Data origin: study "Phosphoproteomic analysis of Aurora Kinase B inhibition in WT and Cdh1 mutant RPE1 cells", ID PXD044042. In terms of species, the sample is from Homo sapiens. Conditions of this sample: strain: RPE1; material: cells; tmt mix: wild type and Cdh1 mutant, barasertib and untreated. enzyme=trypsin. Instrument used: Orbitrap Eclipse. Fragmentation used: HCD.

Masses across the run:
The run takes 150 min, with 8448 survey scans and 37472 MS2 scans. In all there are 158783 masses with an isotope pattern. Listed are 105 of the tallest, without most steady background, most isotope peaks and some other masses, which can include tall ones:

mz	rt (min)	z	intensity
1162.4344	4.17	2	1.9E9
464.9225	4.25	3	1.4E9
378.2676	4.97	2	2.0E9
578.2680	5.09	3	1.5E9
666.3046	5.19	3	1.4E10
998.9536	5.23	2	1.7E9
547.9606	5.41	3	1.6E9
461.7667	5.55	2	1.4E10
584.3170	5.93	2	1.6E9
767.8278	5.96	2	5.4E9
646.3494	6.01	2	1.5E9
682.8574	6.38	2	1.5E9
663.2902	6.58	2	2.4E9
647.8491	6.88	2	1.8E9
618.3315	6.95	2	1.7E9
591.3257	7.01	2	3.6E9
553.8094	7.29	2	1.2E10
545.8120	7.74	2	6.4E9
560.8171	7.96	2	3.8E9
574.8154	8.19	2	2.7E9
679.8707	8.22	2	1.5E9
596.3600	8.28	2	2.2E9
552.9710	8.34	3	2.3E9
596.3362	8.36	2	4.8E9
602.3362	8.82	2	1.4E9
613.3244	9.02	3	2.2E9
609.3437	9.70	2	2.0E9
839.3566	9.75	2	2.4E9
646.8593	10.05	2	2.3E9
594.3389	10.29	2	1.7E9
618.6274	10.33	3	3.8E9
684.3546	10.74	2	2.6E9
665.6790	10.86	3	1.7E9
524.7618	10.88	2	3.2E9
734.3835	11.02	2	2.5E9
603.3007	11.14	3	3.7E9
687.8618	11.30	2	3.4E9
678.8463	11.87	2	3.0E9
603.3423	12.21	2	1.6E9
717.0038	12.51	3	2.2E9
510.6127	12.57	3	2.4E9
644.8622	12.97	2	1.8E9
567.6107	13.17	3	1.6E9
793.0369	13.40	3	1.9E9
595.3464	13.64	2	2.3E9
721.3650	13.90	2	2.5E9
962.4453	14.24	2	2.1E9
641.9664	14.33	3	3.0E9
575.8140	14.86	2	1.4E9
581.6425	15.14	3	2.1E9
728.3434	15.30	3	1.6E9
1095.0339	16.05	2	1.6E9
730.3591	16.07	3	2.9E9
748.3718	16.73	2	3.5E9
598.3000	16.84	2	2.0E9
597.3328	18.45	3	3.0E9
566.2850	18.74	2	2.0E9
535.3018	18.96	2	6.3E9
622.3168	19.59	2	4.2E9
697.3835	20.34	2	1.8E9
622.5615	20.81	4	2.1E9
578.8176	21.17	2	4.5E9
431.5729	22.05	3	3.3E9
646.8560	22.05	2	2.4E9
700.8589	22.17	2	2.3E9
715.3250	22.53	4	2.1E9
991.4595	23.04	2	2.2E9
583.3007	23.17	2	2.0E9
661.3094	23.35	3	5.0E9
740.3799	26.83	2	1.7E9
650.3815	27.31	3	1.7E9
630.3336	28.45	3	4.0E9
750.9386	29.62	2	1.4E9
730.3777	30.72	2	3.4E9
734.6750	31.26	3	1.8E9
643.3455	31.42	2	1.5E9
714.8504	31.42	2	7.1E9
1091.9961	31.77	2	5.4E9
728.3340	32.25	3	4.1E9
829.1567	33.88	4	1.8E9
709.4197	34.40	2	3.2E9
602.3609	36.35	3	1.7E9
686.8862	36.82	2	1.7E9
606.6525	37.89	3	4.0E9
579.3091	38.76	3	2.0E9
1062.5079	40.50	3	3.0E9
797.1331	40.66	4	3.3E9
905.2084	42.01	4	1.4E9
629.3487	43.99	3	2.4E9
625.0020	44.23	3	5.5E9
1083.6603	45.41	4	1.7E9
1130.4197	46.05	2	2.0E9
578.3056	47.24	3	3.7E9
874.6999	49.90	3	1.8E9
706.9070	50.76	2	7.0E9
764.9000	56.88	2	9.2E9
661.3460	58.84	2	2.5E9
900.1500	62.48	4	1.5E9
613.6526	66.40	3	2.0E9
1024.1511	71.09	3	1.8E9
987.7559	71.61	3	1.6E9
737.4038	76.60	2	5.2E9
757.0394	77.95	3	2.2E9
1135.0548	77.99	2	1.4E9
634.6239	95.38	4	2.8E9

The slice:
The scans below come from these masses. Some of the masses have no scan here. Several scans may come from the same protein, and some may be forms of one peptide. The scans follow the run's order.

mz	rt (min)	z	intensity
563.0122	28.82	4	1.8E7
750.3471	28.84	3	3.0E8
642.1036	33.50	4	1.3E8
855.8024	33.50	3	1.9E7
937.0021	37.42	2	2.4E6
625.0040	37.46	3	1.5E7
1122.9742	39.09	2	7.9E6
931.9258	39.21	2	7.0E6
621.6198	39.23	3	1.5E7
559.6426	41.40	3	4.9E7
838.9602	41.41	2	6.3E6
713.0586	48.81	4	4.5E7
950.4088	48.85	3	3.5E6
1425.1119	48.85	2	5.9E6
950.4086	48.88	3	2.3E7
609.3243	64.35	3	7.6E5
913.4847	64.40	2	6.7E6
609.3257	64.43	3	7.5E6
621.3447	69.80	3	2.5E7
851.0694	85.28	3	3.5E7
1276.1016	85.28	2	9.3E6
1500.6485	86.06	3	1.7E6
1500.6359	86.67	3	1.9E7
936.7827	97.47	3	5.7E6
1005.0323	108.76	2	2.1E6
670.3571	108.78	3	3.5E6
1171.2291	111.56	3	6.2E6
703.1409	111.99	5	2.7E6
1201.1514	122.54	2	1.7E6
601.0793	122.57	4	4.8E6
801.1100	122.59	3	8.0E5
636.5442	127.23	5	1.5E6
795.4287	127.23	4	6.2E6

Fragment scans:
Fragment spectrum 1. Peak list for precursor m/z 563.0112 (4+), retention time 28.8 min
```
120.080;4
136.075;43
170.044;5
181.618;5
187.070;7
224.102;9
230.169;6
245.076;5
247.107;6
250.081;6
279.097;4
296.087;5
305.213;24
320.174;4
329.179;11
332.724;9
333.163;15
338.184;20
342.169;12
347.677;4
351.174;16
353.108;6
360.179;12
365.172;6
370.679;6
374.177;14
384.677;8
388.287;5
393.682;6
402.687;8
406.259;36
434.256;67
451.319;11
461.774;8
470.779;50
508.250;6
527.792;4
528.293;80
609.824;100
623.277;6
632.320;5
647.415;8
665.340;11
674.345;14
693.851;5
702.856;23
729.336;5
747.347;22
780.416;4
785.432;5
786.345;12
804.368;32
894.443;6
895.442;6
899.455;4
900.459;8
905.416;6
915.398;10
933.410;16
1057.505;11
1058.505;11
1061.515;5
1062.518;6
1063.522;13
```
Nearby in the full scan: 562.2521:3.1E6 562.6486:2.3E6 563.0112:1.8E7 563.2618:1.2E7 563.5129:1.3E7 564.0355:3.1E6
Ions assigned: 451.32 is y1 +K[TMTpro] | 332.72 is y3^2+ +GR | 406.26 is y4^2+ +F | 470.78 is y5^2+ +E | 528.29 is y6^2+ +D | 609.82 is y7^2+ +Y | 674.35 is y8^2+ +E | 702.86 is y9^2+ +G | 434.26 is b1 +[TMTpro]-E | 647.42 is y3-NH3 | 461.77 is y5-H2O^2+ | 665.34 is y8-H2O^2+ | 693.85 is y9-H2O^2+ | 632.32 is b3-H3PO4 | 747.35 is b4-H3PO4 | 804.37 is b5-H3PO4 | 933.41 is b6-H3PO4 | 187.07 is internal GE | 245.08 is internal DE | 279.10 is internal YD | 120.08 is imm. F | 136.08 is imm. Y | 305.21 is tag ion
First choice: [TMTpro]-EES[Phospho]DGEYDEFGRK[TMTpro], firm, 99%
Protein: Zinc finger Ran-binding domain-containing protein 2 (ZRANB2, O95218)

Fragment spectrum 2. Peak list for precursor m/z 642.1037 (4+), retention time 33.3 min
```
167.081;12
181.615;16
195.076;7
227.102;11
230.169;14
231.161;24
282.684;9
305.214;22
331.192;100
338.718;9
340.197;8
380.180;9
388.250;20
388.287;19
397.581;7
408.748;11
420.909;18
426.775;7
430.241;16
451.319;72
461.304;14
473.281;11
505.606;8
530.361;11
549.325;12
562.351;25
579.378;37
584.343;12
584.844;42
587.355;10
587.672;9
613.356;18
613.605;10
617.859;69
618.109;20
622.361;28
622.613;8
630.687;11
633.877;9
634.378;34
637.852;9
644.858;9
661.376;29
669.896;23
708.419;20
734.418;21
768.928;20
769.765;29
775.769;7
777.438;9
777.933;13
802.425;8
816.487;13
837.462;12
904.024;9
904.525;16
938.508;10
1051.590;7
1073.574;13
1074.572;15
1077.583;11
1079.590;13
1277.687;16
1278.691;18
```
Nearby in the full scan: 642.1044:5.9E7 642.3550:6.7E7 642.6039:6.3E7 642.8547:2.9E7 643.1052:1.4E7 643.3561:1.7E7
Ions assigned: 451.32 is y1 +K[TMTpro] | 579.38 is y2 +Q | 708.42 is y3 +E | 837.46 is y4 +E | 938.51 is y5 +T | 1051.59 is y6 +L | 1277.69 is y8 +PE | 904.02 is y10^2+ +PK[TMTpro] | 231.16 is b1^2+ +[TMTpro]-R | 380.18 is b3^2+ +MS[Phospho] | 644.86 is b5^2+ +PK[TMTpro] | 430.24 is b5^3+ | 505.61 is b7^3+ +PE | 562.35 is y2-NH3 | 661.38 is b3-H3PO4 | 331.19 is b3-H3PO4^2+ | 637.85 is p-NH3^4+ | 305.21 is tag ion | 904.53 is y10^2+ iso1 | 1278.69 is y8 iso1
First choice: [TMTpro]-RMS[Phospho]PK[TMTpro]PELTEEQK[TMTpro], firm, 99%
Protein: Centrin-2 (CETN2, P41208)

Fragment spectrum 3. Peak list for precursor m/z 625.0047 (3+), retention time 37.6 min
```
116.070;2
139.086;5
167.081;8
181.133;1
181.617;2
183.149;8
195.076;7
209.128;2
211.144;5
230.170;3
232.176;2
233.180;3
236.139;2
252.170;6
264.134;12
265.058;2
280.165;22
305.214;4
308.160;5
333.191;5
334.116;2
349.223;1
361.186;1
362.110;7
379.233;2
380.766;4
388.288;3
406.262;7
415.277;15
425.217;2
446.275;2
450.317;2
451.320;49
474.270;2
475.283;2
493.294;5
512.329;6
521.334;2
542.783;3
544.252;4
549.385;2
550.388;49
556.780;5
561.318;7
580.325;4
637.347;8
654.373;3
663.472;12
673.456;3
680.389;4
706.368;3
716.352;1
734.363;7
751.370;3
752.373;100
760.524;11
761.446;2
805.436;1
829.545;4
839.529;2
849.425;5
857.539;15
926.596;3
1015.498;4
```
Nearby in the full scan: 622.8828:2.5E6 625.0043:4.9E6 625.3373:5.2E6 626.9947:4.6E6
Ions assigned: 451.32 is y1 +K[TMTpro] | 550.39 is y2 +V | 663.47 is y3 +L | 760.52 is y4 +P | 380.77 is y4^2+ | 561.32 is y7^2+ +PPS[Phospho] | 406.26 is b1 +[TMTpro]-T | 493.29 is b2 +S | 580.33 is b3 +S | 637.35 is b4 +G | 752.37 is b5 +D | 849.43 is b6 +P | 829.55 is y5-H3PO4 | 415.28 is y5-H3PO4^2+ | 926.60 is y6-H3PO4 | 512.33 is y7-H3PO4^2+ | 475.28 is b2-H2O | 1015.50 is b8-H3PO4 | 183.15 is internal PL-CO | 211.14 is internal PL | 265.06 is internal PS[Phospho] | 362.11 is internal PPS[Phospho] | 305.21 is tag ion
First choice: [TMTpro]-TSSGDPPS[Phospho]PLVK[TMTpro], firm, 99%
Protein: Cell division cycle-associated protein 3 (CDCA3, Q99618)

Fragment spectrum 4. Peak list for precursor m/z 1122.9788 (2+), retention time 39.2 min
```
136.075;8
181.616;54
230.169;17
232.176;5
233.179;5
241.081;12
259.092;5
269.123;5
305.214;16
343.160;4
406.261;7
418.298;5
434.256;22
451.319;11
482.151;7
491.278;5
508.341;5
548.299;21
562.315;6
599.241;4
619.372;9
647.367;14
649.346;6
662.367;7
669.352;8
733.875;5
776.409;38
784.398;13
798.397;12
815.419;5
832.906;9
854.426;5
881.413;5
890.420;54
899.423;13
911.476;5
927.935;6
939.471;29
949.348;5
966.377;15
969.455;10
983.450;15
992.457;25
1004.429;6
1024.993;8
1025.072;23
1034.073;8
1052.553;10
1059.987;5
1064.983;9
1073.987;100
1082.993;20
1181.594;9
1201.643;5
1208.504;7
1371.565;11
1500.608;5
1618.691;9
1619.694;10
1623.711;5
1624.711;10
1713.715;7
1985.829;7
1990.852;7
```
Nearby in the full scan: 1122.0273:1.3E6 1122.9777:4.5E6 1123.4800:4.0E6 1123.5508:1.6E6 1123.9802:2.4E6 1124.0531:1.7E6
Ions assigned: 434.26 is b1 +[TMTpro]-E | 548.30 is b2 +N | 647.37 is b3 +V | 776.41 is b4 +E | 939.47 is b5 +Y | 1052.55 is b6 +I | 1181.59 is b7 +E | 669.35 is b8^2+ +R | 733.88 is b9^2+ +E | 798.40 is b10^2+ +E | 966.38 is y8-H3PO4 | 1208.50 is y10-H3PO4 | 1371.57 is y11-H3PO4 | 1500.61 is y12-H3PO4 | 1713.72 is y14-H3PO4 | 832.91 is b11-H3PO4^2+ | 890.42 is b12-H3PO4^2+ | 983.45 is b14-H3PO4^2+ | 406.26 is a1 | 619.37 is a3 | 911.48 is a5 | 1073.99 is p-H3PO4^2+ | 241.08 is internal EE-H2O | 259.09 is internal EE | 343.16 is internal NVE | 136.08 is imm. Y | 305.21 is tag ion
First choice: [TMTpro]-ENVEYIEREES[Phospho]DGEY, firm, 99%
Protein: Zinc finger Ran-binding domain-containing protein 2 (ZRANB2, O95218)

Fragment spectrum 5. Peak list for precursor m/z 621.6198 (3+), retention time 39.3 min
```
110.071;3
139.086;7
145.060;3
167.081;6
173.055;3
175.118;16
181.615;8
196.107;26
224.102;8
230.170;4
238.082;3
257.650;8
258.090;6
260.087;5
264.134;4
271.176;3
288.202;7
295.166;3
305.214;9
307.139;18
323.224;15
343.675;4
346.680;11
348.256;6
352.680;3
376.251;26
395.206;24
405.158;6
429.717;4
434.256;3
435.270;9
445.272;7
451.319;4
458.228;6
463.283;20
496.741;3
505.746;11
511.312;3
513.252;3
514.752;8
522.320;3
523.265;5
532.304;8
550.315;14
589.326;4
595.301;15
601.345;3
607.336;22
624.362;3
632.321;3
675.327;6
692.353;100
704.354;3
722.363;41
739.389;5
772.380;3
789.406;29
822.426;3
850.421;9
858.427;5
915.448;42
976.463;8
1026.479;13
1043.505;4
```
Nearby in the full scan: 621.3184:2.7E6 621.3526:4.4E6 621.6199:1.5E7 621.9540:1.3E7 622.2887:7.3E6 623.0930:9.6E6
Ions assigned: 175.12 is y1 +R | 288.20 is y2 +L | 435.27 is y3 +F | 595.30 is y4 +C[Carbamidomethyl] | 692.35 is y5 +P | 346.68 is y5^2+ | 789.41 is y6 +P | 395.21 is y6^2+ | 376.25 is b1 +[TMTpro]-A | 463.28 is b2 +S | 550.32 is b3 +S | 607.34 is b4 +G | 722.36 is b5 +D | 850.42 is b6 +Q | 271.18 is y2-NH3 | 675.33 is y5-NH3 | 772.38 is y6-NH3 | 858.43 is y7-H3PO4 | 429.72 is y7-H3PO4^2+ | 915.45 is y8-H3PO4 | 458.23 is y8-H3PO4^2+ | 1043.51 is y9-H3PO4 | 445.27 is b2-H2O | 532.30 is b3-H2O | 589.33 is b4-H2O | 704.35 is b5-H2O | 976.46 is b8-H3PO4 | 348.26 is a1 | 522.32 is a3 | 822.43 is a6 | 145.06 is internal SG | 173.06 is internal GD | 258.09 is internal PC[Carbamidomethyl] | 260.09 is internal SGD | 405.16 is internal PC[Carbamidomethyl]F | 305.21 is tag ion
First choice: [TMTpro]-ASSGDQGS[Phospho]PPC[Carbamidomethyl]FLR, firm, 99%
Protein: Obscurin-like protein 1 (OBSL1, O75147)

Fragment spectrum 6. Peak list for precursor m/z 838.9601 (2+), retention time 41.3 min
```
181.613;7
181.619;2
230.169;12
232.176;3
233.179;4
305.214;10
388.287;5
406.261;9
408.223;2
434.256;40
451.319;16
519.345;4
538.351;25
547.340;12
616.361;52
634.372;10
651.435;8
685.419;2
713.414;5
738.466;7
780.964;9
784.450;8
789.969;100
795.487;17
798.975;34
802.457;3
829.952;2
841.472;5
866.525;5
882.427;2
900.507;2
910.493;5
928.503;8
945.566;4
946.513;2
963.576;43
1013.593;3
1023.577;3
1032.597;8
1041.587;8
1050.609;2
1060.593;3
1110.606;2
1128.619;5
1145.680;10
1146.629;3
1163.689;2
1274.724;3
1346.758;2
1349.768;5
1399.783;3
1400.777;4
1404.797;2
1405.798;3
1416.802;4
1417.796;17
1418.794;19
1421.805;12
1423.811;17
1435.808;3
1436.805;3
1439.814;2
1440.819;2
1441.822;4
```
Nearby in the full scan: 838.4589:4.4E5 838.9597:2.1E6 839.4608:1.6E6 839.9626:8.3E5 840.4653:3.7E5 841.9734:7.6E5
Ions assigned: 451.32 is y1 +K[TMTpro] | 538.35 is y2 +S | 651.44 is y3 +I | 738.47 is y4 +S | 795.49 is y5 +G | 866.53 is y6 +A | 963.58 is y7 +P | 434.26 is b1 +[TMTpro]-E | 547.34 is b2 +L | 882.43 is b5 +S[Phospho]PA | 945.57 is y7-H2O | 1032.60 is y8-H3PO4 | 1145.68 is y9-H3PO4 | 616.36 is b3-H3PO4 | 713.41 is b4-H3PO4 | 784.45 is b5-H3PO4 | 841.47 is b6-H3PO4 | 928.50 is b7-H3PO4 | 1041.59 is b8-H3PO4 | 1128.62 is b9-H3PO4 | 406.26 is a1 | 519.35 is a2 | 789.97 is p-H3PO4^2+ | 829.95 is p-H2O^2+ | 305.21 is tag ion
First choice: [TMTpro]-ELS[Phospho]PAGSISK[TMTpro], firm, 99%
Protein: Poly(A)-specific ribonuclease PARN (PARN, O95453)

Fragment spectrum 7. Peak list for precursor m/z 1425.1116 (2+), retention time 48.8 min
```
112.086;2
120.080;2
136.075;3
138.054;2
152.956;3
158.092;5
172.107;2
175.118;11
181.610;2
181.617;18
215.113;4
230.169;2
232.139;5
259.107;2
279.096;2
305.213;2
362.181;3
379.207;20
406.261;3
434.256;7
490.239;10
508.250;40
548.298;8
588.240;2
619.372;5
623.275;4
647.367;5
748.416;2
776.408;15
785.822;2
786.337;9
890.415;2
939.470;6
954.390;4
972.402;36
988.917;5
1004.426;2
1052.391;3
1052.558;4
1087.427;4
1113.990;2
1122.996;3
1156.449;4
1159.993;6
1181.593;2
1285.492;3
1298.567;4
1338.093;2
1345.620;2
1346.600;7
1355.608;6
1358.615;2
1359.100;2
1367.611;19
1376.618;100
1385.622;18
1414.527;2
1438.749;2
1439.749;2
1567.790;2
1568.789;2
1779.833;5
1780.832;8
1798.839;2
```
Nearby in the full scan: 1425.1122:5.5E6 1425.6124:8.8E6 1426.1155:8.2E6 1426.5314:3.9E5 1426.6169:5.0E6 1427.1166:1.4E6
Relative to scan 4, this peptide measures about 604.27 Da heavier. Shared peaks include scan 4's b1, b2, b3, b4, b5, b6 and b7.
Ions assigned: 175.12 is y1 +R | 232.14 is y2 +G | 379.21 is y3 +F | 508.25 is y4 +E | 623.28 is y5 +D | 786.34 is y6 +Y | 972.40 is y8 +GE | 1087.43 is y9 +D | 434.26 is b1 +[TMTpro]-E | 548.30 is b2 +N | 647.37 is b3 +V | 776.41 is b4 +E | 939.47 is b5 +Y | 1052.56 is b6 +I | 1181.59 is b7 +E | 158.09 is y1-NH3 | 215.11 is y2-NH3 | 362.18 is y3-NH3 | 490.24 is y4-H2O | 954.39 is y8-H2O | 1156.45 is y10-H3PO4 | 1285.49 is y11-H3PO4 | 1414.53 is y12-H3PO4 | 785.82 is y13-H3PO4^2+ | 1779.83 is b12-H3PO4 | 890.42 is b12-H3PO4^2+ | 406.26 is a1 | 619.37 is a3 | 748.42 is a4 | 279.10 is internal YD | 112.09 is imm. R-NH3 | 120.08 is imm. F | 136.08 is imm. Y | 305.21 is tag ion | 1780.83 is b12-H3PO4 iso1
First choice: [TMTpro]-ENVEYIEREES[Phospho]DGEYDEFGR, firm, 99%
Protein: Zinc finger Ran-binding domain-containing protein 2 (ZRANB2, O95218)

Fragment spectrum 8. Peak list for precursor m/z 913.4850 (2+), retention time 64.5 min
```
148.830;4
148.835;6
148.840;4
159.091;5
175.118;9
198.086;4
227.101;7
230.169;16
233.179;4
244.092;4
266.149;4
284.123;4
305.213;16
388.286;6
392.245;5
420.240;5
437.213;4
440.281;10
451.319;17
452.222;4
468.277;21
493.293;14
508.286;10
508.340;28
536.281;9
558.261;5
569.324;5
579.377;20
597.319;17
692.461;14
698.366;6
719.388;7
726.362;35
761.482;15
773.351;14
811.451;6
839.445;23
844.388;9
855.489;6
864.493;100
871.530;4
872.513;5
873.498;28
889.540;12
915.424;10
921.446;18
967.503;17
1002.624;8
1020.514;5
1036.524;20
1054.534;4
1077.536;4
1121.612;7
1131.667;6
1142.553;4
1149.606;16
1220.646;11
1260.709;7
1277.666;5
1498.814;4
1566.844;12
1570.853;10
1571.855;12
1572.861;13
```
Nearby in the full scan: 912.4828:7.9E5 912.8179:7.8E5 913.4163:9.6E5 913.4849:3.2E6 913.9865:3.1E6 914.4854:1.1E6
Ions assigned: 451.32 is y1 +K[TMTpro] | 508.34 is y2 +G | 579.38 is y3 +A | 692.46 is y4 +L | 468.28 is b1 +[TMTpro]-Y | 597.32 is b2 +E | 726.36 is b3 +E | 839.45 is b4 +L | 967.50 is b5 +Q | 761.48 is y5-H3PO4 | 889.54 is y6-H3PO4 | 1002.62 is y7-H3PO4 | 1131.67 is y8-H3PO4 | 1260.71 is y9-H3PO4 | 1036.52 is b6-H3PO4 | 1149.61 is b7-H3PO4 | 1220.65 is b8-H3PO4 | 1277.67 is b9-H3PO4 | 440.28 is a1 | 569.32 is a2 | 698.37 is a3 | 811.45 is a4 | 864.49 is p-H3PO4^2+ | 305.21 is tag ion
First choice: [TMTpro]-YEELQS[Phospho]LAGK[TMTpro], firm, 99%
Protein: Keratin, type II cytoskeletal 8 (KRT8, P05787) (or a close relative)

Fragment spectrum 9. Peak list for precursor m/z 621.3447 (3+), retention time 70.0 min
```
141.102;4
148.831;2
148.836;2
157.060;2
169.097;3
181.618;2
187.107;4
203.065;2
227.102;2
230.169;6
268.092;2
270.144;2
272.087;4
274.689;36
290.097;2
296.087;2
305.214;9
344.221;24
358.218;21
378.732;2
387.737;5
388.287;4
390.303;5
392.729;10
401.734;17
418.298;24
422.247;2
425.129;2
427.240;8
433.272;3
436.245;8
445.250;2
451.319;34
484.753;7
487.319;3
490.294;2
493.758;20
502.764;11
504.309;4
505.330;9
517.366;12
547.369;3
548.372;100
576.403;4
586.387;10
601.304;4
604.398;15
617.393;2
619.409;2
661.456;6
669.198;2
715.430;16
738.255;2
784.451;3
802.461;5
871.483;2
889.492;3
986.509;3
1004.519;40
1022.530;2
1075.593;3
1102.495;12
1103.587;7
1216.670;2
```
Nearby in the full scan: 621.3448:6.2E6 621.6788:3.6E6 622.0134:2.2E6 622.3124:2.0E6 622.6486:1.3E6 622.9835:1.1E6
Ions assigned: 451.32 is y1 +K[TMTpro] | 548.37 is y2 +P | 274.69 is y2^2+ | 661.46 is y3 +L | 418.30 is b1 +[TMTpro]-L | 517.37 is b2 +V | 604.40 is b3 +S | 1102.50 is b7 | 586.39 is b3-H2O | 715.43 is b4-H2O | 802.46 is b5-H3PO4 | 889.49 is b6-H3PO4 | 1004.52 is b7-H3PO4 | 1103.59 is b8-H3PO4 | 1216.67 is b9-H3PO4 | 390.30 is a1 | 576.40 is a3 | 169.10 is internal VS-H2O | 187.11 is internal VS | 203.07 is internal SD | 305.21 is tag ion
First choice: [TMTpro]-LVSES[Phospho]SDVLPK[TMTpro], tentative, 50% / [TMTpro]-LVS[Phospho]ESSDVLPK[TMTpro], tentative, 45%
Protein: Keratin, type II cytoskeletal 8 (KRT8, P05787) (or a close relative)

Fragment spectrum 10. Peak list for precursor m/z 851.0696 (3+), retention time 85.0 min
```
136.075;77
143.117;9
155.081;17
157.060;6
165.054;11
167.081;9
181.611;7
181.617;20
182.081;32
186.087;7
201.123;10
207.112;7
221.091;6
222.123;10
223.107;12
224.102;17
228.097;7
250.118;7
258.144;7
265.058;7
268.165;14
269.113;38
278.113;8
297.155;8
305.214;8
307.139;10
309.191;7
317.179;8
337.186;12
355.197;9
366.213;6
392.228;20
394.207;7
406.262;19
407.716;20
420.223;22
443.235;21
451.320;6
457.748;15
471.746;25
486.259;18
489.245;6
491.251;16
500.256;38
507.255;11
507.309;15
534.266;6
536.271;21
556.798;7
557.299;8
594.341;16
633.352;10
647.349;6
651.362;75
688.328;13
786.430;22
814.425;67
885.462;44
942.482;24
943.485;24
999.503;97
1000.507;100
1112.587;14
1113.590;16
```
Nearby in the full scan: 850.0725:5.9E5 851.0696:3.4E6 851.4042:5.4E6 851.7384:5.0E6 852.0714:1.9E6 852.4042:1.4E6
Ions assigned: 182.08 is y1 +Y | 269.11 is y2 +S | 536.27 is y5 +PGL | 406.26 is b1 +[TMTpro]-T | 507.31 is b2 +T | 594.34 is b3 +S | 651.36 is b4 +G | 814.43 is b5 +Y | 885.46 is b6 +A | 942.48 is b7 +G | 999.50 is b8 +G | 1112.59 is b9 +L | 633.35 is b4-H2O | 786.43 is a5 | 155.08 is internal PG | 186.09 is internal AGG | 201.12 is internal LS | 221.09 is internal GY | 258.14 is internal GLS | 265.06 is internal S[Phospho]P | 268.17 is internal PGL | 278.11 is internal YGG | 355.20 is internal PGLS | 136.08 is imm. Y | 305.21 is tag ion | 943.49 is b7 iso1 | 1000.51 is b8 iso1 | 1113.59 is b9 iso1
First choice: [TMTpro]-TTSGYAGGLSSAYGGLTS[Phospho]PGLSY, tentative, 55% / [TMTpro]-TTSGYAGGLSS[Phospho]AYGGLTSPGLSY, speculative, 20% / [TMTpro]-TTSGYAGGLS[Phospho]SAYGGLTSPGLSY, speculative, 15% / [TMTpro]-TTSGYAGGLSSAYGGLT[Phospho]SPGLSY, speculative, 10%
Protein: Keratin, type II cytoskeletal 8 (KRT8, P05787) (or a close relative)

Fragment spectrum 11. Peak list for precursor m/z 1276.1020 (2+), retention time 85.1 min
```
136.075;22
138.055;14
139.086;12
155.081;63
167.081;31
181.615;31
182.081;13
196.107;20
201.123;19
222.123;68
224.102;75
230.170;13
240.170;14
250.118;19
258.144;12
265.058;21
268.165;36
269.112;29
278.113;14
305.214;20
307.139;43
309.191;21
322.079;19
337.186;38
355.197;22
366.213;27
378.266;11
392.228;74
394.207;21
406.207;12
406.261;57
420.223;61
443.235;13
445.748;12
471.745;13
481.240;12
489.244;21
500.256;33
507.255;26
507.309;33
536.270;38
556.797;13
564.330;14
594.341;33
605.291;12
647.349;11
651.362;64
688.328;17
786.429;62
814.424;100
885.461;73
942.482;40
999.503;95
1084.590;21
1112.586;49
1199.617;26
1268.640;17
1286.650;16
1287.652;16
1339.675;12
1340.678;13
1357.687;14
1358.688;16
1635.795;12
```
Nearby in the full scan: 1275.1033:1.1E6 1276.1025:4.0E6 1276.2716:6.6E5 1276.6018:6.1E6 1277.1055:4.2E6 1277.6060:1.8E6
Ions assigned: 182.08 is y1 +Y | 269.11 is y2 +S | 536.27 is y5 +PGL | 406.26 is b1 +[TMTpro]-T | 507.31 is b2 +T | 594.34 is b3 +S | 651.36 is b4 +G | 814.42 is b5 +Y | 885.46 is b6 +A | 942.48 is b7 +G | 999.50 is b8 +G | 1112.59 is b9 +L | 1199.62 is b10 +S | 1286.65 is b11 +S | 1357.69 is b12 +A | 605.29 is y6-H3PO4 | 1268.64 is b11-H2O | 1339.68 is b12-H2O | 378.27 is a1 | 786.43 is a5 | 1084.59 is a9 | 258.14 is internal GLS | 268.17 is internal PGL | 278.11 is internal YGG | 322.08 is internal S[Phospho]PG | 355.20 is internal PGLS | 136.08 is imm. Y | 305.21 is tag ion | 1287.65 is b11 iso1 | 1340.68 is b12-H2O iso1 | 1358.69 is b12 iso1
First choice: [TMTpro]-TTSGYAGGLSSAYGGLTS[Phospho]PGLSY, good, 95%
Protein: Keratin, type II cytoskeletal 8 (KRT8, P05787) (or a close relative)

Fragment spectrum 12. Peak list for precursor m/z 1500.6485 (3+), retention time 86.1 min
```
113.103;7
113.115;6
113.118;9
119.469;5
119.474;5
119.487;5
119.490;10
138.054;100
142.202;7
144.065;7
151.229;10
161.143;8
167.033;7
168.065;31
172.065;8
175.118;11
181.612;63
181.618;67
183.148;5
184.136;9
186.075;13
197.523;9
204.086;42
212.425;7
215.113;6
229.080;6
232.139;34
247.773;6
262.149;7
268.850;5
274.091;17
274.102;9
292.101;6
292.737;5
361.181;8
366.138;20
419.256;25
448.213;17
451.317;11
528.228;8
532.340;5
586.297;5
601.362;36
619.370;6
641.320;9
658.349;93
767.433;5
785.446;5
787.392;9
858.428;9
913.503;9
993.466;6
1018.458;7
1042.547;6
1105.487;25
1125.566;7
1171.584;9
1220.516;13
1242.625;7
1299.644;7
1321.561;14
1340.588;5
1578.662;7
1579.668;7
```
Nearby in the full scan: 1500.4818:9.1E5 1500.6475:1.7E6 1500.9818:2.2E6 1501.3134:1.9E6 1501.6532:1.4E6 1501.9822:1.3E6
Ions assigned: 175.12 is y1 +R | 232.14 is y2 +G | 361.18 is y3 +E | 448.21 is y4 +S | 658.35 is y6 +PL | 787.39 is y7 +E | 858.43 is y8 +A | 1018.46 is y9 +C[Carbamidomethyl] | 1105.49 is y10 +S | 1220.52 is y11 +D | 1321.56 is y12 +T | 1578.66 is y14 +EQ | 419.26 is b1 +[TMTpro]-N | 532.34 is b2 +L | 1340.59 is b9 | 215.11 is y2-NH3 | 641.32 is y6-NH3 | 601.36 is b3-H3PO4 | 785.45 is b5-H3PO4 | 913.50 is b6-H3PO4 | 993.47 is b6-H2O | 1042.55 is b7-H3PO4 | 1171.58 is b8-H3PO4 | 1242.63 is b9-H3PO4 | 1299.64 is b10-H3PO4 | 274.10 is internal SEG | 1579.67 is y14 iso1
First choice: [TMTpro]-NLS[Phospho]PSQEEAGLEDGVS[Phospho]GEISDTELEQTDSC[Carbamidomethyl]AEPLSEGR, speculative, 30% / [TMTpro]-NLS[Phospho]PSQEEAGLEDGVSGEIS[Phospho]DTELEQTDSC[Carbamidomethyl]AEPLSEGR, speculative, 30% / [TMTpro]-NLS[Phospho]PSQEEAGLEDGVSGEISDT[Phospho]ELEQTDSC[Carbamidomethyl]AEPLSEGR, speculative, 15% / [TMTpro]-NLSPS[Phospho]QEEAGLEDGVS[Phospho]GEISDTELEQTDSC[Carbamidomethyl]AEPLSEGR, speculative, 10%
Protein: Poly(A)-specific ribonuclease PARN (PARN, O95453)

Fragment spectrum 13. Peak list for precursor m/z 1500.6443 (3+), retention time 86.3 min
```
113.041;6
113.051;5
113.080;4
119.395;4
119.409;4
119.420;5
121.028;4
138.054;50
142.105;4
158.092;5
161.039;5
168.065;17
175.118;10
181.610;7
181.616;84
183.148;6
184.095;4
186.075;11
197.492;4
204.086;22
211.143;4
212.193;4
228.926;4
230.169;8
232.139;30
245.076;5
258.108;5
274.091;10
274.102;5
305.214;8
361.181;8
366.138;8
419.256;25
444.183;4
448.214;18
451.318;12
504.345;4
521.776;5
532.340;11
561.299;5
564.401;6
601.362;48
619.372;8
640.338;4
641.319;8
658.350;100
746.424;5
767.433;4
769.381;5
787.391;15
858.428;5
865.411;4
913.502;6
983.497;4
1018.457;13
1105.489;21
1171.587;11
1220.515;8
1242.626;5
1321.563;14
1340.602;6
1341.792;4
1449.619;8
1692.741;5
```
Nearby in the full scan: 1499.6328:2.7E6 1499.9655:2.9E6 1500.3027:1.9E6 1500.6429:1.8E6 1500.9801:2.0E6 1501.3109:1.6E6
Ions assigned: 175.12 is y1 +R | 232.14 is y2 +G | 361.18 is y3 +E | 448.21 is y4 +S | 561.30 is y5 +L | 658.35 is y6 +P | 787.39 is y7 +E | 858.43 is y8 +A | 1018.46 is y9 +C[Carbamidomethyl] | 1105.49 is y10 +S | 1220.52 is y11 +D | 1321.56 is y12 +T | 1449.62 is y13 +Q | 419.26 is b1 +[TMTpro]-N | 532.34 is b2 +L | 1340.60 is b9 | 158.09 is y1-NH3 | 640.34 is y6-H2O | 641.32 is y6-NH3 | 769.38 is y7-H2O | 601.36 is b3-H3PO4 | 865.41 is b5-H2O | 913.50 is b6-H3PO4 | 1171.59 is b8-H3PO4 | 1242.63 is b9-H3PO4 | 504.35 is a2 | 183.15 is internal PL-CO | 211.14 is internal PL | 245.08 is internal ED | 258.11 is internal QE | 274.10 is internal SGE | 305.21 is tag ion
First choice: [TMTpro]-NLS[Phospho]PSQEEAGLEDGVSGEIS[Phospho]DTELEQTDSC[Carbamidomethyl]AEPLSEGR, speculative, 30% / [TMTpro]-NLS[Phospho]PSQEEAGLEDGVS[Phospho]GEISDTELEQTDSC[Carbamidomethyl]AEPLSEGR, speculative, 30% / [TMTpro]-NLS[Phospho]PSQEEAGLEDGVSGEISDT[Phospho]ELEQTDSC[Carbamidomethyl]AEPLSEGR, speculative, 15% / [TMTpro]-NLSPS[Phospho]QEEAGLEDGVSGEIS[Phospho]DTELEQTDSC[Carbamidomethyl]AEPLSEGR, speculative, 10%
Protein: Poly(A)-specific ribonuclease PARN (PARN, O95453)

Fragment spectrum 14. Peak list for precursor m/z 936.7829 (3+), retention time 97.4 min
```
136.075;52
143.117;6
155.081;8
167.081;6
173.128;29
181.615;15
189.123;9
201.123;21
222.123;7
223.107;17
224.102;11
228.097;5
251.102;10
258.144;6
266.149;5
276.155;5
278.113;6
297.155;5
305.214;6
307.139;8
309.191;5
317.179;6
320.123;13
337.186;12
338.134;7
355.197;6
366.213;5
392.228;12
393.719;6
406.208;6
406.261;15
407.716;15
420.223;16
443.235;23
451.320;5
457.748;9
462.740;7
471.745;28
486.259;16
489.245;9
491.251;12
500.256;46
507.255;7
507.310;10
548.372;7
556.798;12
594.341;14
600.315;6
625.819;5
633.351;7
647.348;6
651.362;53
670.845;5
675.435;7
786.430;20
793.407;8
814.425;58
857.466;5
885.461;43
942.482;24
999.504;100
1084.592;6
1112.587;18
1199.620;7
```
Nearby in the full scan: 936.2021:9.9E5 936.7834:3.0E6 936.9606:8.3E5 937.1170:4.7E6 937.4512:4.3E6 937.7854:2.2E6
Against scan 11, this peptide measures about 257.14 Da heavier. Shared peaks include scan 11's b3, b4, b5, b6, b7, b8, b9 and b10. Shifted by that mass: that scan's y5 to 793.41 (y8 here).
Ions assigned: 189.12 is y2 +LG | 276.16 is y3 +S | 793.41 is y8 | 406.26 is b1 +[TMTpro]-T | 507.31 is b2 +T | 594.34 is b3 +S | 651.36 is b4 +G | 814.43 is b5 +Y | 885.46 is b6 +A | 942.48 is b7 +G | 999.50 is b8 +G | 1112.59 is b9 +L | 1199.62 is b10 +S | 258.14 is y3-H2O | 633.35 is b4-H2O | 786.43 is a5 | 857.47 is a6 | 1084.59 is a9 | 155.08 is internal PG | 173.13 is internal LS-CO | 201.12 is internal LS | 223.11 is internal SY-CO | 251.10 is internal SY | 278.11 is internal YGG | 320.12 is internal SYS-H2O | 338.13 is internal SYS | 355.20 is internal PGLS | 136.08 is imm. Y | 305.21 is tag ion
First choice: [TMTpro]-TTSGYAGGLSSAYGGLTS[Phospho]PGLSYSLG, tentative, 60% / [TMTpro]-TTSGYAGGLSS[Phospho]AYGGLTSPGLSYSLG, speculative, 25% / [TMTpro]-TTSGYAGGLSSAYGGLT[Phospho]SPGLSYSLG, speculative, 10%
Protein: Keratin, type II cytoskeletal 8 (KRT8, P05787) (or a close relative)

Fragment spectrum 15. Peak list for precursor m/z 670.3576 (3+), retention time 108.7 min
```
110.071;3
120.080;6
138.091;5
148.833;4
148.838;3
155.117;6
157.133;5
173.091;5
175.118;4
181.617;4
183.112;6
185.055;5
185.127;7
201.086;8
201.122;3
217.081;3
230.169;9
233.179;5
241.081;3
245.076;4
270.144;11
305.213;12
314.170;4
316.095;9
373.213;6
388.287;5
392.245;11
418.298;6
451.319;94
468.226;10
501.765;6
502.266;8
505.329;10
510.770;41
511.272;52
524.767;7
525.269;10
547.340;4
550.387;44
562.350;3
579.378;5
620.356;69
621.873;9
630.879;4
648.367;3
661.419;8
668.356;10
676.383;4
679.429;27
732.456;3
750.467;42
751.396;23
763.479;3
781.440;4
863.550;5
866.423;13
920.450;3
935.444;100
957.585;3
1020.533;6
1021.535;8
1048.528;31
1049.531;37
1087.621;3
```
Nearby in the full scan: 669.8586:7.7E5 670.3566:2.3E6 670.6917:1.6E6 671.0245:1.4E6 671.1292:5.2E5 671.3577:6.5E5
Ions assigned: 451.32 is y1 +K[TMTpro] | 550.39 is y2 +V | 679.43 is y3 +E | 750.47 is y4 +A | 863.55 is y5 +I | 392.25 is b1 +[TMTpro]-S | 505.33 is b2 +L | 620.36 is b3 +D | 751.40 is b4 +M | 866.42 is b5 +D | 661.42 is y3-H2O | 732.46 is y4-H2O | 935.44 is b6-H3PO4 | 1048.53 is b7-H3PO4 | 157.13 is internal IA-CO | 173.09 is internal AE-CO | 185.13 is internal IA | 201.09 is internal AE | 314.17 is internal IAE | 305.21 is tag ion | 1049.53 is b7-H3PO4 iso1
First choice: [TMTpro]-SLDMDS[Phospho]IIAEVK[TMTpro], firm, 99%
Protein: Keratin, type II cytoskeletal 8 (KRT8, P05787) (or a close relative)

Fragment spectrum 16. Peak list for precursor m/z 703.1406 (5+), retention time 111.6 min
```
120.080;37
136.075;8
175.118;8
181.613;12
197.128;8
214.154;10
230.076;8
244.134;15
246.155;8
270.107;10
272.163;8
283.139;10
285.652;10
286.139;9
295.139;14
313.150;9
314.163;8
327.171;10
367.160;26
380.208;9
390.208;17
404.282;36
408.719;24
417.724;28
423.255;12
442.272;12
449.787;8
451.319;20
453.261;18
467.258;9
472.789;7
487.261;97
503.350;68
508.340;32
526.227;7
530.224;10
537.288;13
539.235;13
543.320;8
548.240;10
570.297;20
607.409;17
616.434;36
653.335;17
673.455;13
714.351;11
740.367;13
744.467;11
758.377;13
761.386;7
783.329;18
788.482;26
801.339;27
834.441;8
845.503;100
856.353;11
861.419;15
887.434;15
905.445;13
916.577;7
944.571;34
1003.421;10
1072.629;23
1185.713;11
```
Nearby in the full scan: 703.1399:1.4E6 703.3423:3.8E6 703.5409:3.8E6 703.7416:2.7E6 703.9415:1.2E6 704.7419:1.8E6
Ions assigned: 175.12 is y1 +R | 390.21 is y4 +GGT | 487.26 is y5 +P | 244.13 is y5^2+ | 856.35 is y8 +STT[Phospho] | 1003.42 is y9 +F | 404.28 is b1 +[TMTpro]-V | 503.35 is b2 +V | 616.43 is b3 +L | 673.46 is b4 +G | 788.48 is b5 +D | 845.50 is b6 +G | 944.57 is b7 +V | 1072.63 is b8 +Q | 1185.71 is b9 +L | 570.30 is y6-H3PO4 | 285.65 is y6-H3PO4^2+ | 758.38 is y8-H3PO4 | 905.45 is y9-H3PO4 | 916.58 is a7 | 230.08 is internal GDG | 270.11 is internal PGD | 286.14 is internal LGD | 313.15 is internal PGGT | 367.16 is internal PPGD | 530.22 is internal PPGDY | 120.08 is imm. F | 136.08 is imm. Y
First choice: [TMTpro]-VVLGDGVQLPPGDYSTT[Phospho]PGGTLFSTT[Phospho]PGGTR, tentative, 50% / [TMTpro]-VVLGDGVQLPPGDYSTTPGGT[Phospho]LFSTT[Phospho]PGGTR, speculative, 20% / [TMTpro]-VVLGDGVQLPPGDYS[Phospho]TTPGGTLFSTT[Phospho]PGGTR, speculative, 10% / [TMTpro]-VVLGDGVQLPPGDYST[Phospho]TPGGTLFSTT[Phospho]PGGTR, speculative, 10%
Protein: Eukaryotic translation initiation factor 4E-binding protein 1 (EIF4EBP1, Q13541)

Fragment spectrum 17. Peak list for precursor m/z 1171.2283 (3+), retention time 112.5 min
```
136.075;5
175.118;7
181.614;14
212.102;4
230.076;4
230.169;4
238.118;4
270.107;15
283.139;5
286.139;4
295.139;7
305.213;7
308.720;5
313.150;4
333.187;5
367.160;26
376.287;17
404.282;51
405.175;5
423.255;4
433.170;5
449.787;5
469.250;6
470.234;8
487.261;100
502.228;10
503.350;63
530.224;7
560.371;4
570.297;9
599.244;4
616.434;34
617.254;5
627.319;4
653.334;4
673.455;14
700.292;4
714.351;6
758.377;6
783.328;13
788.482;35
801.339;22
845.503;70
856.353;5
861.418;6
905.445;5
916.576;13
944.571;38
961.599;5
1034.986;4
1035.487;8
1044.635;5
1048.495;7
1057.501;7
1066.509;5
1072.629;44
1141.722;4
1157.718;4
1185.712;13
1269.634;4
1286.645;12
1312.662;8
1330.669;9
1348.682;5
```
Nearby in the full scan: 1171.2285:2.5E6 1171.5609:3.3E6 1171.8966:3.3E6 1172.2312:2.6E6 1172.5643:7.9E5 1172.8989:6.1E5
Ions assigned: 175.12 is y1 +R | 333.19 is y3 +GT | 487.26 is y5 +PG | 856.35 is y8 +STT[Phospho] | 404.28 is b1 +[TMTpro]-V | 503.35 is b2 +V | 616.43 is b3 +L | 673.46 is b4 +G | 788.48 is b5 +D | 845.50 is b6 +G | 944.57 is b7 +V | 1072.63 is b8 +Q | 1185.71 is b9 +L | 469.25 is y5-H2O | 470.23 is y5-NH3 | 570.30 is y6-H3PO4 | 758.38 is y8-H3PO4 | 905.45 is y9-H3PO4 | 1330.67 is y14-H3PO4 | 376.29 is a1 | 916.58 is a7 | 1044.64 is a8 | 1157.72 is a9 | 212.10 is internal PGG | 230.08 is internal GDG | 270.11 is internal PGD | 286.14 is internal LGD | 313.15 is internal PGGT | 367.16 is internal PPGD | 433.17 is internal PGDY | 530.22 is internal PPGDY | 617.25 is internal PPGDYS | 136.08 is imm. Y | 305.21 is tag ion
First choice: [TMTpro]-VVLGDGVQLPPGDYSTT[Phospho]PGGTLFSTT[Phospho]PGGTR, tentative, 45% / [TMTpro]-VVLGDGVQLPPGDY[Phospho]STTPGGTLFSTT[Phospho]PGGTR, speculative, 15% / [TMTpro]-VVLGDGVQLPPGDYS[Phospho]TTPGGTLFSTT[Phospho]PGGTR, speculative, 15% / [TMTpro]-VVLGDGVQLPPGDYST[Phospho]TPGGTLFSTT[Phospho]PGGTR, speculative, 15%
Protein: Eukaryotic translation initiation factor 4E-binding protein 1 (EIF4EBP1, Q13541)

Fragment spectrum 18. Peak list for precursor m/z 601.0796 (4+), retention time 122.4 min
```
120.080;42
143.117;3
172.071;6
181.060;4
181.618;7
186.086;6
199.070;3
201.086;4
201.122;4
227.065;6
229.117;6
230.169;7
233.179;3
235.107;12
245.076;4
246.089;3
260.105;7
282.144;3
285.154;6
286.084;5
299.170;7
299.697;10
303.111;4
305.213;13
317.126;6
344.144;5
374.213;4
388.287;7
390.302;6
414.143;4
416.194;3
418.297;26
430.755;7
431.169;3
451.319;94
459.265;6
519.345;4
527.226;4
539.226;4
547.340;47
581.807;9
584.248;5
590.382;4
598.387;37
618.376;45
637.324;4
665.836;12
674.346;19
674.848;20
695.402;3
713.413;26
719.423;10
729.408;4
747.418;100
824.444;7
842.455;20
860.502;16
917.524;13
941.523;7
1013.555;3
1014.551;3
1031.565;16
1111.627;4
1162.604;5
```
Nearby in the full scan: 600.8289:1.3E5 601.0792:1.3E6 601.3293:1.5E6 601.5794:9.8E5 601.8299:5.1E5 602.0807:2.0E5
Ions assigned: 451.32 is y1 +K[TMTpro] | 598.39 is y2 +F | 299.70 is y2^2+ | 713.41 is y3 +D | 842.46 is y4 +E | 941.52 is y5 +V | 1111.63 is y7 +GL | 418.30 is b1 +[TMTpro]-L | 547.34 is b2 +E | 618.38 is b3 +A | 747.42 is b4 +E | 860.50 is b5 +L | 917.52 is b6 +G | 1031.57 is b7 +N | 1162.60 is b8 +M | 695.40 is y3-H2O | 824.44 is y4-H2O | 729.41 is b4-H2O | 1013.56 is b7-H2O | 390.30 is a1 | 519.35 is a2 | 590.38 is a3 | 719.42 is a4 | 172.07 is internal GN | 186.09 is internal QG | 201.09 is internal EA | 201.12 is internal VE-CO | 227.07 is internal ED-H2O | 229.12 is internal VE | 245.08 is internal ED | 246.09 is internal NM | 260.11 is internal MQ | 285.15 is internal LGN | 299.17 is internal QGL | 303.11 is internal GNM | 317.13 is internal MQG | 344.14 is internal VED | 416.19 is internal LGNM | 431.17 is internal GNMQ | 120.08 is imm. F | 305.21 is tag ion | 1014.55 is b7-H2O iso1
First choice: [TMTpro]-LEAELGNMQGLVEDFK[TMTpro], firm, 99%
Protein: Keratin, type II cytoskeletal 8 (KRT8, P05787) (or a close relative)

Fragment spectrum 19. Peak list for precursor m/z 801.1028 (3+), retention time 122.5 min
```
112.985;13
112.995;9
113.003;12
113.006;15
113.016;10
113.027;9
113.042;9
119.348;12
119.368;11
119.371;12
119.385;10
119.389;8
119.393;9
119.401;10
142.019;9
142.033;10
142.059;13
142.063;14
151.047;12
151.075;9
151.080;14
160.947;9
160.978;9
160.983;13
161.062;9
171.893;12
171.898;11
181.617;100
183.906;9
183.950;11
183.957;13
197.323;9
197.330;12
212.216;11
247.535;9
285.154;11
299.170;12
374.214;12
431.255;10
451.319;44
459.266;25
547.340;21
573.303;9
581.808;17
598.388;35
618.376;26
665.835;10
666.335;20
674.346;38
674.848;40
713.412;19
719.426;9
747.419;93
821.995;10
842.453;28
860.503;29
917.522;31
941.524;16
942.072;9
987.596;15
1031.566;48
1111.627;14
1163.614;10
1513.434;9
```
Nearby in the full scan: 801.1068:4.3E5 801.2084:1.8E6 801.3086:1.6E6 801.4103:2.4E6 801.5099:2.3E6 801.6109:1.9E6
Same neutral mass as scan 18, in a different charge state and at about the same time. The peaks in common include that scan's b6, b7, y1, y2, y3, y4, y5 and y7.
Ions assigned: 451.32 is y1 +K[TMTpro] | 598.39 is y2 +F | 713.41 is y3 +D | 842.45 is y4 +E | 941.52 is y5 +V | 1111.63 is y7 +GL | 547.34 is b2 +[TMTpro]-LE | 618.38 is b3 +A | 747.42 is b4 +E | 860.50 is b5 +L | 917.52 is b6 +G | 1031.57 is b7 +N | 719.43 is a4 | 285.15 is internal LGN | 299.17 is internal QGL
First choice: [TMTpro]-LEAELGNMQGLVEDFK[TMTpro], firm, 99%
Protein: Keratin, type II cytoskeletal 8 (KRT8, P05787) (or a close relative)

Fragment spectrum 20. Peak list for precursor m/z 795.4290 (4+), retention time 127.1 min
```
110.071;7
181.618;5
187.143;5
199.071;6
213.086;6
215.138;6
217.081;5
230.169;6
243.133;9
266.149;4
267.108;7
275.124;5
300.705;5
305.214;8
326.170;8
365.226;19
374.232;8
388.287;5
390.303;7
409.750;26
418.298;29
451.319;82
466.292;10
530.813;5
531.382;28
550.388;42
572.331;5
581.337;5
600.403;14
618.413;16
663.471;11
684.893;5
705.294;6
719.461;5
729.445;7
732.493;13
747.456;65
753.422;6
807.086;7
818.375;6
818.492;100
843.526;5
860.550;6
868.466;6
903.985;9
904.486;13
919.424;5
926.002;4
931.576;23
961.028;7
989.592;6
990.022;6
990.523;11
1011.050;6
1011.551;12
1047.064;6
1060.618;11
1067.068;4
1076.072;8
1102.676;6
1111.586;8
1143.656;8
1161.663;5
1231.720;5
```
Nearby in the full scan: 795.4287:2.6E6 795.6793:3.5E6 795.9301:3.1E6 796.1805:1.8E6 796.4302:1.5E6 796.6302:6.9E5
Ions assigned: 451.32 is y1 +K[TMTpro] | 550.39 is y2 +V | 663.47 is y3 +L | 418.30 is b1 +[TMTpro]-I | 531.38 is b2 +L | 618.41 is b3 +S | 747.46 is b4 +E | 818.49 is b5 +A | 931.58 is b6 +L | 1060.62 is b7 +E | 1161.66 is b8 +T | 990.02 is b15^2+ | 732.49 is y4-H3PO4 | 860.55 is y5-H3PO4 | 989.59 is y6-H3PO4 | 1102.68 is y7-H3PO4 | 1231.72 is y8-H3PO4 | 684.89 is y9-H3PO4^2+ | 753.42 is y10-H3PO4^2+ | 868.47 is y12-H3PO4^2+ | 903.99 is y13-H3PO4^2+ | 1011.05 is y15-H3PO4^2+ | 600.40 is b3-H2O | 729.45 is b4-H2O | 1143.66 is b8-H2O | 390.30 is a1 | 719.46 is a4 | 187.14 is internal TL-CO | 199.07 is internal SE-H2O | 215.14 is internal TL | 217.08 is internal SE | 243.13 is internal LE | 267.11 is internal EH | 275.12 is internal HH | 110.07 is imm. H | 305.21 is tag ion | 904.49 is y13-H3PO4^2+ iso1 | 990.52 is b15^2+ iso1 | 1011.55 is y15-H3PO4^2+ iso1
First choice: [TMTpro]-ILSEALETLATEHHELEQS[Phospho]LVK[TMTpro], firm, 99%
Protein: Oxysterol-binding protein-related protein 1 (OSBPL1A, Q9BXW6)

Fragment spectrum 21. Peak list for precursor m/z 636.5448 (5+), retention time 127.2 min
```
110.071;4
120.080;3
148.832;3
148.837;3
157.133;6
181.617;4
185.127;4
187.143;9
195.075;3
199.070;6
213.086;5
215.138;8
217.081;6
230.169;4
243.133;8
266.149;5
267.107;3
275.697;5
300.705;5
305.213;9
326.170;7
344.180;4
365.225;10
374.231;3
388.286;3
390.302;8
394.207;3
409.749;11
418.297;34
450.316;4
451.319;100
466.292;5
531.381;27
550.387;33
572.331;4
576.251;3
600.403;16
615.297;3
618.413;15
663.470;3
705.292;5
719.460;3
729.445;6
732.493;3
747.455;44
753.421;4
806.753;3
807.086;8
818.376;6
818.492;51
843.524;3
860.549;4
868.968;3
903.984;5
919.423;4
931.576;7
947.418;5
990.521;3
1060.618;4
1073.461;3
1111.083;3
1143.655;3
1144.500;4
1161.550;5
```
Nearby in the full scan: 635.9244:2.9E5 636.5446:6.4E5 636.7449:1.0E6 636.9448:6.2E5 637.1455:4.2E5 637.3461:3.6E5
Same neutral mass as scan 20, in a different charge state and at about the same time. Recurring here: that scan's b3, b4, b5, b6, b7, y1, y2 and y3.
Ions assigned: 451.32 is y1 +K[TMTpro] | 550.39 is y2 +V | 275.70 is y2^2+ | 663.47 is y3 +L | 418.30 is b1 +[TMTpro]-I | 531.38 is b2 +L | 618.41 is b3 +S | 747.46 is b4 +E | 818.49 is b5 +A | 931.58 is b6 +L | 1060.62 is b7 +E | 1111.08 is b17^2+ | 732.49 is y4-H3PO4 | 860.55 is y5-H3PO4 | 753.42 is y10-H3PO4^2+ | 903.98 is y13-H3PO4^2+ | 600.40 is b3-H2O | 729.45 is b4-H2O | 1143.66 is b8-H2O | 390.30 is a1 | 719.46 is a4 | 157.13 is internal AL-CO | 185.13 is internal AL | 187.14 is internal TL-CO | 199.07 is internal SE-H2O | 215.14 is internal TL | 217.08 is internal SE | 243.13 is internal LE | 267.11 is internal EH | 326.17 is internal LET-H2O | 344.18 is internal LET | 110.07 is imm. H | 305.21 is tag ion
First choice: [TMTpro]-ILSEALETLATEHHELEQS[Phospho]LVK[TMTpro], firm, 98%
Protein: Oxysterol-binding protein-related protein 1 (OSBPL1A, Q9BXW6)

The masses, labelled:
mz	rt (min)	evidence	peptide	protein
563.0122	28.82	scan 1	[TMTpro]-EES[Phospho]DGEYDEFGRK[TMTpro]	ZRANB2
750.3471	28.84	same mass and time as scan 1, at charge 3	[TMTpro]-EES[Phospho]DGEYDEFGRK[TMTpro]	ZRANB2
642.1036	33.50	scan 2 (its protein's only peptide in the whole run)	[TMTpro]-RMS[Phospho]PK[TMTpro]PELTEEQK[TMTpro]	CETN2 (rests on one peptide)
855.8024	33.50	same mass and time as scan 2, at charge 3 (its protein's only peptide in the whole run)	[TMTpro]-RMS[Phospho]PK[TMTpro]PELTEEQK[TMTpro]	CETN2 (rests on one peptide)
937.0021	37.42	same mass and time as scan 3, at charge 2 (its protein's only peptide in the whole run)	[TMTpro]-TSSGDPPS[Phospho]PLVK[TMTpro]	CDCA3 (rests on one peptide)
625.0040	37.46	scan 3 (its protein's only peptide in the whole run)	[TMTpro]-TSSGDPPS[Phospho]PLVK[TMTpro]	CDCA3 (rests on one peptide)
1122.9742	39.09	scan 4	[TMTpro]-ENVEYIEREES[Phospho]DGEY	ZRANB2
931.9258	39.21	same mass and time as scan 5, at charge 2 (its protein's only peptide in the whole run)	[TMTpro]-ASSGDQGS[Phospho]PPC[Carbamidomethyl]FLR	OBSL1 (rests on one peptide)
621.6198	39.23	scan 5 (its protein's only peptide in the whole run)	[TMTpro]-ASSGDQGS[Phospho]PPC[Carbamidomethyl]FLR	OBSL1 (rests on one peptide)
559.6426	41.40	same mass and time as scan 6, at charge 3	[TMTpro]-ELS[Phospho]PAGSISK[TMTpro]	PARN
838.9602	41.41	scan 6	[TMTpro]-ELS[Phospho]PAGSISK[TMTpro]	PARN
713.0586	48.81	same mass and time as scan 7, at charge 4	[TMTpro]-ENVEYIEREES[Phospho]DGEYDEFGR	ZRANB2
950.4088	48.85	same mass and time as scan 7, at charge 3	[TMTpro]-ENVEYIEREES[Phospho]DGEYDEFGR	ZRANB2
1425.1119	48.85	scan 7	[TMTpro]-ENVEYIEREES[Phospho]DGEYDEFGR	ZRANB2
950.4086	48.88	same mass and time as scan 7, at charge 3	[TMTpro]-ENVEYIEREES[Phospho]DGEYDEFGR	ZRANB2
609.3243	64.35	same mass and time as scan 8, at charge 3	[TMTpro]-YEELQS[Phospho]LAGK[TMTpro]	KRT8 (or a close relative)
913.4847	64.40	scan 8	[TMTpro]-YEELQS[Phospho]LAGK[TMTpro]	KRT8 (or a close relative)
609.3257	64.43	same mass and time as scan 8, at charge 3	[TMTpro]-YEELQS[Phospho]LAGK[TMTpro]	KRT8 (or a close relative)
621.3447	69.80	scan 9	[TMTpro]-LVSES[Phospho]SDVLPK[TMTpro] (site uncertain)	KRT8 (or a close relative)
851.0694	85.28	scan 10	[TMTpro]-TTSGYAGGLSSAYGGLTS[Phospho]PGLSY (site uncertain)	KRT8 (or a close relative)
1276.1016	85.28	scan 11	[TMTpro]-TTSGYAGGLSSAYGGLTS[Phospho]PGLSY	KRT8 (or a close relative)
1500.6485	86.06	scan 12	[TMTpro]-NLS[Phospho]PSQEEAGLEDGVS[Phospho]GEISDTELEQTDSC[Carbamidomethyl]AEPLSEGR (site uncertain)	PARN
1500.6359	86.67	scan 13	[TMTpro]-NLS[Phospho]PSQEEAGLEDGVSGEIS[Phospho]DTELEQTDSC[Carbamidomethyl]AEPLSEGR (site uncertain)	PARN
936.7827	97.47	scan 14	[TMTpro]-TTSGYAGGLSSAYGGLTS[Phospho]PGLSYSLG (site uncertain)	KRT8 (or a close relative)
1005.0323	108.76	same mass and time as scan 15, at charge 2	[TMTpro]-SLDMDS[Phospho]IIAEVK[TMTpro]	KRT8 (or a close relative)
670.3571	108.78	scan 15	[TMTpro]-SLDMDS[Phospho]IIAEVK[TMTpro]	KRT8 (or a close relative)
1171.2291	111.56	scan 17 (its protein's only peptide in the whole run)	[TMTpro]-VVLGDGVQLPPGDYSTT[Phospho]PGGTLFSTT[Phospho]PGGTR (site uncertain)	EIF4EBP1 (rests on one peptide)
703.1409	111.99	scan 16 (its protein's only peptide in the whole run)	[TMTpro]-VVLGDGVQLPPGDYSTT[Phospho]PGGTLFSTT[Phospho]PGGTR (site uncertain)	EIF4EBP1 (rests on one peptide)
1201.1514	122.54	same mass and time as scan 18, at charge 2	[TMTpro]-LEAELGNMQGLVEDFK[TMTpro]	KRT8 (or a close relative)
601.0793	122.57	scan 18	[TMTpro]-LEAELGNMQGLVEDFK[TMTpro]	KRT8 (or a close relative)
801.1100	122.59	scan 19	[TMTpro]-LEAELGNMQGLVEDFK[TMTpro]	KRT8 (or a close relative)
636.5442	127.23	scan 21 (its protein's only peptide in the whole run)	[TMTpro]-ILSEALETLATEHHELEQS[Phospho]LVK[TMTpro]	OSBPL1A (rests on one peptide)
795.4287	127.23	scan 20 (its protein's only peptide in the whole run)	[TMTpro]-ILSEALETLATEHHELEQS[Phospho]LVK[TMTpro]	OSBPL1A (rests on one peptide)

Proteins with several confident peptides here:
- Scans 1, 4 and 7: 3 peptides of Zinc finger Ran-binding domain-containing protein 2 (ZRANB2, O95218). These scans cover residues 110-130 of its 330 residues.
- Scans 6, 12 and 13: 2 peptides of Poly(A)-specific ribonuclease PARN (PARN, O95453). These scans cover residues 568-605 and 617-626 of its 639 residues.
- Scans 8, 9, 10, 11, 14, 15, 18 and 19: 6 peptides of Keratin, type II cytoskeletal 8 (KRT8, P05787). These scans cover residues 161-176, 253-264, 286-295, 415-440 and 473-483 of its 483 residues.